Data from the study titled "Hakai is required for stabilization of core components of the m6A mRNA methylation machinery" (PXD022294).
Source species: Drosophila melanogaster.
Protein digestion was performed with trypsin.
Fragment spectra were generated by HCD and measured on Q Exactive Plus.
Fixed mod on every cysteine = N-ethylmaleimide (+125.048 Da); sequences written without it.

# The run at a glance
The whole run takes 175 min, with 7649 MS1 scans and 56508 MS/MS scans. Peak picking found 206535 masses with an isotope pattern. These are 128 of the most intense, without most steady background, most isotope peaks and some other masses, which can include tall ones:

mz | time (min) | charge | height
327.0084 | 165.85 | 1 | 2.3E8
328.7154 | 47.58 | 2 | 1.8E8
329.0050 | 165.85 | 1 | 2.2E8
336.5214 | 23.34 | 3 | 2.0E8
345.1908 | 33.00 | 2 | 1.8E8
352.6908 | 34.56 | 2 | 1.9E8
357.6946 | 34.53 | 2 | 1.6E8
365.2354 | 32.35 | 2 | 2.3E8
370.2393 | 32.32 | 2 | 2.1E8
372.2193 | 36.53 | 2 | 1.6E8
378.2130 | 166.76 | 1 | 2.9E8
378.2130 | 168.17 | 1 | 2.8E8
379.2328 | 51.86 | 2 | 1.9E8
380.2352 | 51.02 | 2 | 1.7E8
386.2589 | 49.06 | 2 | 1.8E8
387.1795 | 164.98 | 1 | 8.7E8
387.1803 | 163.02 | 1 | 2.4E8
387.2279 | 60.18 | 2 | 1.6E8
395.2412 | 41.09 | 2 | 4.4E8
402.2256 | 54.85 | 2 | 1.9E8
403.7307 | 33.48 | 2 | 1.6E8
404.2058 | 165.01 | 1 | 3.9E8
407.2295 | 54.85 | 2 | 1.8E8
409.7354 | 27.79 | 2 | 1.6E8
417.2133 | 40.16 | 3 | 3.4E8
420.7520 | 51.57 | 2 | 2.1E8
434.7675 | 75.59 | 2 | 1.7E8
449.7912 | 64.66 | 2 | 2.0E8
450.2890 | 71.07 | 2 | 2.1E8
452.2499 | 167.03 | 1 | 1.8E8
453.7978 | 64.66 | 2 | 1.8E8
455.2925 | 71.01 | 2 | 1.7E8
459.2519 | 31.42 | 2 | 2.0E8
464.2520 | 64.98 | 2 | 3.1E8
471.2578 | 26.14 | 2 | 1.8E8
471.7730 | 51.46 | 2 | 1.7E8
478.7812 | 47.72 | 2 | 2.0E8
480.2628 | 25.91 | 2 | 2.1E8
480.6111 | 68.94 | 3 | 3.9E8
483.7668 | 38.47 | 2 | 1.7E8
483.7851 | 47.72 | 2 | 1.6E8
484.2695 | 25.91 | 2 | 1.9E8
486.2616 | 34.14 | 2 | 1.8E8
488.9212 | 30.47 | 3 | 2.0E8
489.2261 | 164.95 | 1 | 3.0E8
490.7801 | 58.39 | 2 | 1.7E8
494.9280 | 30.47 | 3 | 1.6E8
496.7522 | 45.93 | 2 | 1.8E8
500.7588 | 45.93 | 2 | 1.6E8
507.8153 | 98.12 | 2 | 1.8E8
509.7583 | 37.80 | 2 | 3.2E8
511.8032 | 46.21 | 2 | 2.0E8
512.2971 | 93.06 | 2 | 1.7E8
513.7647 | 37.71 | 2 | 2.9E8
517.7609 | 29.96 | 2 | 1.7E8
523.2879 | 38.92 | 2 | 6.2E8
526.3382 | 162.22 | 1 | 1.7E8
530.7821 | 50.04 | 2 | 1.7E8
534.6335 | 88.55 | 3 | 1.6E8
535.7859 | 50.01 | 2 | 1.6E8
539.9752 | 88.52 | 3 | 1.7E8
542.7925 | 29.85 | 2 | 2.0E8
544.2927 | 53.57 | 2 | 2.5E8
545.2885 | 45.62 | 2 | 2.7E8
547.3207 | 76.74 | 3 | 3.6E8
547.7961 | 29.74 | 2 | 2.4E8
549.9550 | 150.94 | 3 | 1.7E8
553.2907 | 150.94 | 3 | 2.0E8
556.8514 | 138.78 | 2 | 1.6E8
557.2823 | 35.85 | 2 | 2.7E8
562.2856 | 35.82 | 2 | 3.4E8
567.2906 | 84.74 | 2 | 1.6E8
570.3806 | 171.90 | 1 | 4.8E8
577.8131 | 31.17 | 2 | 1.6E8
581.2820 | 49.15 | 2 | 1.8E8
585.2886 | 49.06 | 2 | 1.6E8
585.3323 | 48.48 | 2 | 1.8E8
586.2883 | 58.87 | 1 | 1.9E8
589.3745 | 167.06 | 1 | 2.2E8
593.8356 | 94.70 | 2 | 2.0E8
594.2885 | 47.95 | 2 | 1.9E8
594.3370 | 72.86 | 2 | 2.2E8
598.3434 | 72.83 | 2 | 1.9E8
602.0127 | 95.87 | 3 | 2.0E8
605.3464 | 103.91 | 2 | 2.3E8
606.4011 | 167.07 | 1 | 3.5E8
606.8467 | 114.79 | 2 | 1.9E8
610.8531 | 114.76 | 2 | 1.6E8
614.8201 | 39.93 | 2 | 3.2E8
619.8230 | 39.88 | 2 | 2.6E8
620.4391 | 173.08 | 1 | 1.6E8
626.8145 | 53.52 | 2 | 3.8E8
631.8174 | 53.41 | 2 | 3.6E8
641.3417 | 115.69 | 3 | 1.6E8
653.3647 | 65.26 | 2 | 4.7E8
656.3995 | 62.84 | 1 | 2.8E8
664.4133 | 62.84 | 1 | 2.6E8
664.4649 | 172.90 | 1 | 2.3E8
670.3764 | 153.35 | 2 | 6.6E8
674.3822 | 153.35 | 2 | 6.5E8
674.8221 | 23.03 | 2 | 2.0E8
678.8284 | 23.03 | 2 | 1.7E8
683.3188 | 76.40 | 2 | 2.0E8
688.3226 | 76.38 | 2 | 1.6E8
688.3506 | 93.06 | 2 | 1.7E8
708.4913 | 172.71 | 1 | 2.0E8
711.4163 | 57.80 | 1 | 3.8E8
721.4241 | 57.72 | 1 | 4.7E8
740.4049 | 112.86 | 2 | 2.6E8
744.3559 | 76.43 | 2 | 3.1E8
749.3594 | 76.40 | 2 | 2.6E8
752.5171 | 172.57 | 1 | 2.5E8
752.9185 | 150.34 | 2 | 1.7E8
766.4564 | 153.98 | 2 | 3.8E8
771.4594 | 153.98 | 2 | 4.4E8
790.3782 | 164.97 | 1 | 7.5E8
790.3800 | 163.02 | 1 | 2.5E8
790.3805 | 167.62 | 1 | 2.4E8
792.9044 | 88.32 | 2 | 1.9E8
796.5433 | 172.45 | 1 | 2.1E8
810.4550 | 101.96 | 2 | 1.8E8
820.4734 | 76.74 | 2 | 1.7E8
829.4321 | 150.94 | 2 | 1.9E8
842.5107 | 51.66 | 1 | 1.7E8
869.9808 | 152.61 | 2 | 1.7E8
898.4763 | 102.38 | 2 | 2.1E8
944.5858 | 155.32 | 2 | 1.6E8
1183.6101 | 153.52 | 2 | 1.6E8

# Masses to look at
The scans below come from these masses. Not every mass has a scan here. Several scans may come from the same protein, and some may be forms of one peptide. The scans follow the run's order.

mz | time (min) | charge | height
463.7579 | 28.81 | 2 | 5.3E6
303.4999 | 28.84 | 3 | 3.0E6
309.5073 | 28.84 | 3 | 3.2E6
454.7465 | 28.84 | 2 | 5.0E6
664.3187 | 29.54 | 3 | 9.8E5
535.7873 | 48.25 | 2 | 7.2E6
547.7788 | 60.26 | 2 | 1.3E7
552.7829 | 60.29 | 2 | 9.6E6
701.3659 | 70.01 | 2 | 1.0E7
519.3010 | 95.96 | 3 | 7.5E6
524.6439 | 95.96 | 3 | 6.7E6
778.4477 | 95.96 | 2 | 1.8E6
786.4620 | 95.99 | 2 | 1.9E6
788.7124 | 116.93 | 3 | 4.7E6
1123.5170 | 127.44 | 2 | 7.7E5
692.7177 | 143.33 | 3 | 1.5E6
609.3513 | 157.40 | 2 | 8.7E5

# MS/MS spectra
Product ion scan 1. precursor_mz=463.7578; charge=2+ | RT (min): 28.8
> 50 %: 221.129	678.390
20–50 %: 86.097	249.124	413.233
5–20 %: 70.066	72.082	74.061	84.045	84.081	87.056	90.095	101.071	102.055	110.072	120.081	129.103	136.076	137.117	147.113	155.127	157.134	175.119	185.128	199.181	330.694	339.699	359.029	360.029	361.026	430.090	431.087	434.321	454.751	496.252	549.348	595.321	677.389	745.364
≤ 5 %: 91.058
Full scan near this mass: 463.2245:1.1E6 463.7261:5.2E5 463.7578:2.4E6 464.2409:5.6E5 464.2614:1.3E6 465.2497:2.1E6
Peptide call: TFEDLK[Label:13C(6)15N(2)]R[Label:13C(6)15N(4)]
Match confidence: 0.99
Protein: Splicing factor 3A subunit 3 (noi, O46106)
Fragment matches: 74.061 a1, 84.045 immonium E-H2O, 86.097 immonium L/I, 102.055 immonium E, 120.081 immonium F, 185.128 y1, 221.129 a2, 249.124 b2, 330.694 y5-H2O(2+), 339.699 y5(2+), 413.233 y6(2+), 434.321 y3, 454.751 precursor-H2O(2+), 549.348 y4, 678.390 y5

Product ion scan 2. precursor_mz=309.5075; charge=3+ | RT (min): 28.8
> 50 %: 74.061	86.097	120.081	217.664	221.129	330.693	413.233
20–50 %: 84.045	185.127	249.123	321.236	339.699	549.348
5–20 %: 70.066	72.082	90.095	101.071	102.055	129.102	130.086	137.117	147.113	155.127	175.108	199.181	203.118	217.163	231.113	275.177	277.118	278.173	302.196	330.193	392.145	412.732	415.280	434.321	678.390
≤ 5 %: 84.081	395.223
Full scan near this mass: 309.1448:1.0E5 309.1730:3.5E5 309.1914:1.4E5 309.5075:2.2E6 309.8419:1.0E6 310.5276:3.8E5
The same neutral mass as scan 1, in a different charge state and at about the same time. Shared peaks include that scan's b2, y1, y3, y4, y5, y5(2+) and y6(2+).
Peptide call: TFEDLK[Label:13C(6)15N(2)]R[Label:13C(6)15N(4)]
Match confidence: 0.99
Protein: Splicing factor 3A subunit 3 (noi, O46106)
Fragment matches: 74.061 a1, 84.045 immonium E-H2O, 86.097 immonium L/I, 102.055 immonium E, 120.081 immonium F, 185.127 y1, 217.664 y3(2+), 221.129 a2, 231.113 b2-H2O, 249.123 b2, 275.177 y4(2+), 277.118 internal FE, 321.236 y2, 330.693 y5-H2O(2+), 339.699 y5(2+), 392.145 internal FED, 413.233 y6(2+), 434.321 y3, 549.348 y4, 678.390 y5

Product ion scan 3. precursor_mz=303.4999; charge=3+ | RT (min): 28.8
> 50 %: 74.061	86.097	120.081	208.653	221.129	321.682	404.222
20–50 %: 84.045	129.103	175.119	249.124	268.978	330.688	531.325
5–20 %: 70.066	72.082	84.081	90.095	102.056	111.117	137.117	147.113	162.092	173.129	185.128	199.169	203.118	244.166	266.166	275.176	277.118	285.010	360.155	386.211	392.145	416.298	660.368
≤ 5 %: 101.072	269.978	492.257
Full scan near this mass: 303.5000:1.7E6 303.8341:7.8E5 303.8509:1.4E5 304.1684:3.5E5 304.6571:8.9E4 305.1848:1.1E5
Against scan 2, the neutral mass is about 18.02 Da lighter. Recurring here: that scan's b2. Shifted by that mass, divided by the ion's charge: that scan's y3 to 416.298, y3(2+) to 208.653, y4 to 531.325, y4(2+) to 266.166, y5 to 660.368.
Peptide call: TFEDLKR
Match confidence: 0.99
Protein: Splicing factor 3A subunit 3 (noi, O46106)
Fragment matches: 74.061 a1, 84.045 immonium E-H2O, 84.081 immonium K-NH3, 86.097 immonium L/I, 102.056 immonium E, 120.081 immonium F, 175.119 y1, 208.653 y3(2+), 221.129 a2, 249.124 b2, 266.166 y4(2+), 277.118 internal FE, 321.682 y5-H2O(2+), 330.688 y5(2+), 360.155 b3-H2O, 392.145 internal FED, 404.222 y6(2+), 416.298 y3, 531.325 y4, 660.368 y5

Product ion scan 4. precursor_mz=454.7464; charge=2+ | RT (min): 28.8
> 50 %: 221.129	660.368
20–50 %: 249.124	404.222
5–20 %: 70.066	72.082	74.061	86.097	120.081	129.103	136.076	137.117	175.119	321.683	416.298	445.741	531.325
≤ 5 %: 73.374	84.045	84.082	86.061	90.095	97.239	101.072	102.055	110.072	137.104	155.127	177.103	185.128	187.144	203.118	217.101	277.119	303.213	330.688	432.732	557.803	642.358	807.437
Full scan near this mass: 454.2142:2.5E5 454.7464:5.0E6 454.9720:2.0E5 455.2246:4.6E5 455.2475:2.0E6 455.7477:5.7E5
The same neutral mass as scan 3, at another charge and at about the same time. The peaks in common include scan 3's b2, y1, y3, y4, y5, y5(2+) and y6(2+).
Peptide call: TFEDLKR
Match confidence: 0.99
Protein: Splicing factor 3A subunit 3 (noi, O46106)
Fragment matches: 74.061 a1, 84.045 immonium E-H2O, 84.082 immonium K-NH3, 86.097 immonium L/I, 102.055 immonium E, 120.081 immonium F, 175.119 y1, 221.129 a2, 249.124 b2, 277.119 internal FE, 303.213 y2, 321.683 y5-H2O(2+), 330.688 y5(2+), 404.222 y6(2+), 416.298 y3, 445.741 precursor-H2O(2+), 531.325 y4, 642.358 y5-H2O, 660.368 y5, 807.437 y6

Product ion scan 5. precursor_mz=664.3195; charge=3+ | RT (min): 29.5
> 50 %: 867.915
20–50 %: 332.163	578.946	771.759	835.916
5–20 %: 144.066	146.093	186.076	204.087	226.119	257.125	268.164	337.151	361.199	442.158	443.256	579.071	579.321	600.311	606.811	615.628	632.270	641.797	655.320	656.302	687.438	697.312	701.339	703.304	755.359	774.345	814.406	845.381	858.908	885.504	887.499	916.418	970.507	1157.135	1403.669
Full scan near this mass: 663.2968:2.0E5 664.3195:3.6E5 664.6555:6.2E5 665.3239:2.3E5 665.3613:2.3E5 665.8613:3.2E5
Peptide call: none found

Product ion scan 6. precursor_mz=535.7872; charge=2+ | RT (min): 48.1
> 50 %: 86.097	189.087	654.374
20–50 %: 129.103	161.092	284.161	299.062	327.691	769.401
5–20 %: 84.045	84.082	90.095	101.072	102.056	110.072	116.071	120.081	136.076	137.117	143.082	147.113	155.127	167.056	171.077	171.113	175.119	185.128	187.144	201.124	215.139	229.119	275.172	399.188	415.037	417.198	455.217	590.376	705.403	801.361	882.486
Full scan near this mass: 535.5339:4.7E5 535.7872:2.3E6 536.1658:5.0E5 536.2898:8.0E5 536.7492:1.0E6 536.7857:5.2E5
Peptide call: STLDPALM[Oxidation]AK[Label:13C(6)15N(2)]
Match confidence: 0.80
Protein: Splicing factor 3A subunit 3 (noi, O46106), if the peptide is right
Fragment matches: 86.097 immonium L/I, 137.117 y1-H2O, 155.127 y1, 161.092 a2, 171.077 b2-H2O, 185.128 internal AL, 187.144 internal TL-CO, 189.087 b2, 201.124 internal LD-CO, 215.139 internal TL, 229.119 internal LD, 284.161 b3-H2O, 327.691 y6(2+), 399.188 b4-H2O, 417.198 b4, 590.376 y6-CH4SO, 654.374 y6, 705.403 y7-CH4SO, 769.401 y7, 882.486 y8

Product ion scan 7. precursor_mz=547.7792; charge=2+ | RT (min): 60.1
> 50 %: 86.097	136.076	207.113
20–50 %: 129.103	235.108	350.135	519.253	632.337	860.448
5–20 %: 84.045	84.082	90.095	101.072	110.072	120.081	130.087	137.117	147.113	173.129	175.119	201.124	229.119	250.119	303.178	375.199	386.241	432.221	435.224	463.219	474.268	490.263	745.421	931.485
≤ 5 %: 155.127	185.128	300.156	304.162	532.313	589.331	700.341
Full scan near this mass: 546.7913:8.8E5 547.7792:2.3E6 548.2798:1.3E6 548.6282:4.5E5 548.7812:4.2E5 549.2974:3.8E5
Peptide call: YADLLSEQR
Match confidence: 0.99
Protein: Splicing factor 3A subunit 3 (noi, O46106)
Fragment matches: 84.045 immonium E-H2O, 86.097 immonium L/I, 101.072 immonium Q, 136.076 immonium Y, 173.129 internal LS-CO, 175.119 y1, 201.124 internal LS, 207.113 a2, 229.119 internal DL, 235.108 b2, 300.156 internal ADL, 303.178 y2, 350.135 b3, 432.221 y3, 435.224 a4, 463.219 b4, 519.253 y4, 632.337 y5, 745.421 y6, 860.448 y7, 931.485 y8

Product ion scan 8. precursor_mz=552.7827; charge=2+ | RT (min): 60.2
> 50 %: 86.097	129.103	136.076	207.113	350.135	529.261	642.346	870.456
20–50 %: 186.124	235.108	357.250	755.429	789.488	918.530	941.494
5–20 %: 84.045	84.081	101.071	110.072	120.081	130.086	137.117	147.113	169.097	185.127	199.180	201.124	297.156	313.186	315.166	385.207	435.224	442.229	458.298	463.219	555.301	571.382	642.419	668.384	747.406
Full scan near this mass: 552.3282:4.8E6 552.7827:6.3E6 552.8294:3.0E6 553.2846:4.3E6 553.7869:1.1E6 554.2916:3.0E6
Compared with scan 7, the neutral mass is about 10.01 Da heavier. Shared peaks include scan 7's b2, b3 and b4. Moved by the same mass: scan 7's y1 to 185.127, y2 to 313.186, y3 to 442.229, y4 to 529.261, y5 to 642.346.
Peptide call: YADLLSEQR[Label:13C(6)15N(4)]
Match confidence: 0.99
Protein: Splicing factor 3A subunit 3 (noi, O46106)
Fragment matches: 84.045 immonium E-H2O, 86.097 immonium L/I, 101.071 immonium Q, 136.076 immonium Y, 185.127 y1, 201.124 internal LS, 207.113 a2, 235.108 b2, 313.186 y2, 350.135 b3, 435.224 a4, 442.229 y3, 463.219 b4, 529.261 y4, 642.346 y5, 755.429 y6, 870.456 y7, 941.494 y8

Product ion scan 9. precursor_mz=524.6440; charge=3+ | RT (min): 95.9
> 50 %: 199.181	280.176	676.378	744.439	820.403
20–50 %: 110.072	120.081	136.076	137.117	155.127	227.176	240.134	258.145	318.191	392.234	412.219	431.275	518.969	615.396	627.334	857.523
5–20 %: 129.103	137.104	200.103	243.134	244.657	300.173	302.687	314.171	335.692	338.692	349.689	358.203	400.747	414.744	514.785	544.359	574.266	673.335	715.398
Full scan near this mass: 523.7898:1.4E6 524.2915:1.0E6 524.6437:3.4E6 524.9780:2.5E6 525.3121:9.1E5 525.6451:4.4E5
Peptide call: HK[Label:13C(6)15N(2)]EIAQLEALLYK[Label:13C(6)15N(2)]
Match confidence: 0.99
Protein: Splicing factor 3A subunit 3 (noi, O46106)
Fragment matches: 110.072 immonium H, 136.076 immonium Y, 137.117 y1-H2O, 155.127 y1, 314.171 internal EIA, 318.191 y2, 349.689 b6-NH3(2+), 358.203 b6(2+), 414.744 b7(2+), 431.275 y3, 514.785 b9(2+), 518.969 precursor-NH3(3+), 544.359 y4, 615.396 y5, 715.398 b6, 744.439 y6, 857.523 y7

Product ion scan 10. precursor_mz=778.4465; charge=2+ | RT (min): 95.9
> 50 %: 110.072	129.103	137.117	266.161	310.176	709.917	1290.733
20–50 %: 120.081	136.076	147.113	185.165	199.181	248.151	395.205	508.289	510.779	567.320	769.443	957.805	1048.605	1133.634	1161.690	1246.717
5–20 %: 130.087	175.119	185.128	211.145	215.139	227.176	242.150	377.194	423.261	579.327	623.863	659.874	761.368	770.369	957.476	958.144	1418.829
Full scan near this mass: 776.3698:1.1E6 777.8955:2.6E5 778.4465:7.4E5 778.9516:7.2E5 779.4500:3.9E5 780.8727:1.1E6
Peptide call: HKEIAQLEALLYK
Match confidence: 0.99
Protein: Splicing factor 3A subunit 3 (noi, O46106)
Fragment matches: 110.072 immonium H, 129.103 y1-H2O, 130.087 y1-NH3, 136.076 immonium Y, 147.113 y1, 185.128 internal IA, 199.181 internal LL-CO, 227.176 internal LL, 242.150 internal QL, 248.151 b2-H2O, 266.161 b2, 310.176 y2, 377.194 b3-H2O, 395.205 b3, 423.261 y3, 508.289 b4, 510.779 b9(2+), 567.320 b10(2+), 579.327 b5, 623.863 b11(2+), 709.917 y12(2+), 769.443 precursor-H2O(2+), 1048.605 y9, 1133.634 b10, 1161.690 y10, 1246.717 b11, 1290.733 y11, 1418.829 y12

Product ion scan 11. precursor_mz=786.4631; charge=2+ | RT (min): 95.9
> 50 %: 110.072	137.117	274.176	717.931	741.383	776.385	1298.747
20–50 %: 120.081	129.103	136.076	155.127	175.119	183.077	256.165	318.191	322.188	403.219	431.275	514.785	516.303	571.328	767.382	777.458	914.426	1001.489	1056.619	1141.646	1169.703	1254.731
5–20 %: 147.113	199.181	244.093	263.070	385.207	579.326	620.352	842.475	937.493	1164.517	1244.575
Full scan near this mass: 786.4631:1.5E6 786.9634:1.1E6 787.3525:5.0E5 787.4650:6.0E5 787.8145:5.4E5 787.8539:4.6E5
The same neutral mass as scan 9, in a different charge state and at about the same time. Recurring here: scan 9's b9(2+), y1, y2 and y3.
Peptide call: HK[Label:13C(6)15N(2)]EIAQLEALLYK[Label:13C(6)15N(2)]
Match confidence: 0.99
Protein: Splicing factor 3A subunit 3 (noi, O46106)
Fragment matches: 110.072 immonium H, 136.076 immonium Y, 137.117 y1-H2O, 155.127 y1, 256.165 b2-H2O, 274.176 b2, 318.191 y2, 385.207 b3-H2O, 403.219 b3, 431.275 y3, 514.785 b9(2+), 516.303 b4, 571.328 b10(2+), 717.931 y12(2+), 777.458 precursor-H2O(2+), 1056.619 y9, 1141.646 b10, 1169.703 y10, 1254.731 b11, 1298.747 y11

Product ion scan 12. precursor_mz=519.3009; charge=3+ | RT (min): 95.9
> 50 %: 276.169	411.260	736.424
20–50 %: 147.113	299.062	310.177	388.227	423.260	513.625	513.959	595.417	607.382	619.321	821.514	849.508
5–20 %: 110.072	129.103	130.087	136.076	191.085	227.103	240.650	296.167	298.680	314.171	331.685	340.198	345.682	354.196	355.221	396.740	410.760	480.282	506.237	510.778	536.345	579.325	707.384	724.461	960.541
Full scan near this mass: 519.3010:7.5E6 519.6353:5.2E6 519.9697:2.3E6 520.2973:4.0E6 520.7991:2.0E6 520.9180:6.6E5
The same neutral mass as scan 10, at another charge and at about the same time. Shared peaks include scan 10's b5, b9(2+), y1, y2 and y3.
Peptide call: HKEIAQLEALLYK
Match confidence: 0.99
Protein: Splicing factor 3A subunit 3 (noi, O46106)
Fragment matches: 110.072 immonium H, 129.103 y1-H2O, 130.087 y1-NH3, 136.076 immonium Y, 147.113 y1, 310.177 y2, 314.171 internal EIA, 345.682 b6-NH3(2+), 354.196 b6(2+), 423.260 y3, 480.282 y8-H2O(2+), 510.778 b9(2+), 513.625 precursor-NH3(3+), 513.959 precursor-NH3(3+)+i, 536.345 y4, 579.325 b5, 607.382 y5, 707.384 b6, 736.424 y6, 849.508 y7, 960.541 y8-NH3

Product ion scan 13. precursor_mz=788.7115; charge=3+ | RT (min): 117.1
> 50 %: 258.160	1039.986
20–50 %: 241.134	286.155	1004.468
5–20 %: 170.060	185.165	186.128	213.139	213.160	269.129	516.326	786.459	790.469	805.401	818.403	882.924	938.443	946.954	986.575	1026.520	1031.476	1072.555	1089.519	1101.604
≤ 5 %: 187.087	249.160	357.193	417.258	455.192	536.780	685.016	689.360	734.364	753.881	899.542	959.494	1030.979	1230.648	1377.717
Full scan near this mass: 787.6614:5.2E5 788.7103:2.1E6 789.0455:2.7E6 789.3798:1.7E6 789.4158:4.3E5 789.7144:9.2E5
Peptide call: WVADQEEEFEDSLGNVVNRK
Match confidence: 0.99
Protein: Splicing factor 3A subunit 3 (noi, O46106)
Fragment matches: 258.160 a2, 286.155 b2, 357.193 b3, 417.258 y3, 516.326 y4, 689.360 y12(2+), 753.881 y13(2+), 786.459 y7, 818.403 y14(2+), 882.924 y15(2+), 899.542 y8, 938.443 y16-NH3(2+), 946.954 y16(2+), 986.575 y9, 1004.468 y17(2+), 1030.979 y18-H2O(2+), 1031.476 y18-NH3(2+), 1039.986 y18(2+), 1089.519 y19(2+), 1101.604 y10, 1230.648 y11, 1377.717 y12

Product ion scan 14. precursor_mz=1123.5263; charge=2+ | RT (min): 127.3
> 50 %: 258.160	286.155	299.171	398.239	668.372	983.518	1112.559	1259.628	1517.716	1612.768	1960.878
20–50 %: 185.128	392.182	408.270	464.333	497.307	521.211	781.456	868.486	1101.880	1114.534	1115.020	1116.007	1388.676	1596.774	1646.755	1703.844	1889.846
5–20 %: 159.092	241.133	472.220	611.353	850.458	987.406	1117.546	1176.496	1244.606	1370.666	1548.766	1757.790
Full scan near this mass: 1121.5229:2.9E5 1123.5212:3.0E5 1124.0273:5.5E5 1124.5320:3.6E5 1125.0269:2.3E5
Compared with scan 13, this peptide measures about 118.07 Da lighter. Shared peaks include scan 13's b2. Moved by the same mass: scan 13's y7 to 668.372 (y6 here), y8 to 781.456 (y7 here), y9 to 868.486 (y8 here), y10 to 983.518 (y9 here), y11 to 1112.559 (y10 here).
Peptide call: WVADQEEEFEDSLGNVVNR[Label:13C(6)15N(4)]
Match confidence: 0.90
Protein: Splicing factor 3A subunit 3 (noi, O46106)
Fragment matches: 159.092 immonium W, 185.128 y1, 258.160 a2, 286.155 b2, 299.171 y2, 398.239 y3, 472.220 b4, 497.307 y4, 611.353 y5, 668.372 y6, 781.456 y7, 868.486 y8, 983.518 y9, 987.406 b8, 1112.559 y10, 1259.628 y11, 1370.666 y12-H2O, 1388.676 y12, 1517.716 y13, 1646.755 y14, 1757.790 y15-NH3, 1889.846 y16, 1960.878 y17

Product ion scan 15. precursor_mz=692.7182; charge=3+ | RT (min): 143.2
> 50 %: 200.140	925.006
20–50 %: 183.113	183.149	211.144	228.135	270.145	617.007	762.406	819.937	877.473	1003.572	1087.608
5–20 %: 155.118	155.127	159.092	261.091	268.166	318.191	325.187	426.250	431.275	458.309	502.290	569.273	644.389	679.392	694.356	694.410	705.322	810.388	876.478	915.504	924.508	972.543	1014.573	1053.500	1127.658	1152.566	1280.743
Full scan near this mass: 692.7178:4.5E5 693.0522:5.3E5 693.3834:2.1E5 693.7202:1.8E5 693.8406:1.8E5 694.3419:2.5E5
Peptide call: NLPLGWDGK[Label:13C(6)15N(2)]PIPYWLYK[Label:13C(6)15N(2)]
Match confidence: 0.99
Protein: Splicing factor 3A subunit 3 (noi, O46106)
Fragment matches: 155.127 y1, 159.092 immonium W, 183.149 internal LP-CO, 200.140 a2, 211.144 internal LP, 228.135 b2, 268.166 internal PLG, 318.191 y2, 325.187 b3, 431.275 y3, 569.273 internal PLGWD, 617.007 y15(3+), 819.937 y13(2+), 876.478 y14(2+), 877.473 y6, 925.006 y15(2+), 972.543 y16-H2O(2+), 1087.608 y8, 1280.743 y10

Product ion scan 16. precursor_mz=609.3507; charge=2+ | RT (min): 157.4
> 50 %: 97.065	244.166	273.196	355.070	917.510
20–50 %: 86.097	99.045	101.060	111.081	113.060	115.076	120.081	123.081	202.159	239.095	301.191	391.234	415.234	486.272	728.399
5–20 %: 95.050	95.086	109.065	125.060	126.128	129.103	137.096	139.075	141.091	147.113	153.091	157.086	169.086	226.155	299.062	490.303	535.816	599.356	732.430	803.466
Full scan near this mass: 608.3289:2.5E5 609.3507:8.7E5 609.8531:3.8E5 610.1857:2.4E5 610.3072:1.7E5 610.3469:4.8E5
Peptide call: unknown

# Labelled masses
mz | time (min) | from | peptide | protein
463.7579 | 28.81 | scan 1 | TFEDLK[Label:13C(6)15N(2)]R[Label:13C(6)15N(4)] | noi
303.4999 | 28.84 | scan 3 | TFEDLKR | noi
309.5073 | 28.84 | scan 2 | TFEDLK[Label:13C(6)15N(2)]R[Label:13C(6)15N(4)] | noi
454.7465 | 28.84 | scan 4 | TFEDLKR | noi
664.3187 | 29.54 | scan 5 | unassigned | -
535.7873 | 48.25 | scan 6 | STLDPALM[Oxidation]AK[Label:13C(6)15N(2)] (uncertain) | noi, if the peptide is right
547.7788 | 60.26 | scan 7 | YADLLSEQR | noi
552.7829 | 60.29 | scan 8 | YADLLSEQR[Label:13C(6)15N(4)] | noi
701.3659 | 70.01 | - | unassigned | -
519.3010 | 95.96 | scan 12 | HKEIAQLEALLYK | noi
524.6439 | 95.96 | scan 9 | HK[Label:13C(6)15N(2)]EIAQLEALLYK[Label:13C(6)15N(2)] | noi
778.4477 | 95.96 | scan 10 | HKEIAQLEALLYK | noi
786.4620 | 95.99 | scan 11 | HK[Label:13C(6)15N(2)]EIAQLEALLYK[Label:13C(6)15N(2)] | noi
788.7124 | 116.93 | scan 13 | WVADQEEEFEDSLGNVVNRK | noi
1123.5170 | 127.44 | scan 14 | WVADQEEEFEDSLGNVVNR[Label:13C(6)15N(4)] | noi
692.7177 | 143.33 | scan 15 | NLPLGWDGK[Label:13C(6)15N(2)]PIPYWLYK[Label:13C(6)15N(2)] | noi
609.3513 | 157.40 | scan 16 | unassigned | -

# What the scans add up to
- Scans 1, 2, 3, 4, 7, 8, 9, 10, 11, 12, 13, 14 and 15: 6 peptides of Splicing factor 3A subunit 3 (noi, O46106). These scans cover residues 318-339, 384-400 and 473-499 of its 503 residues. Scan 6 may belong here too.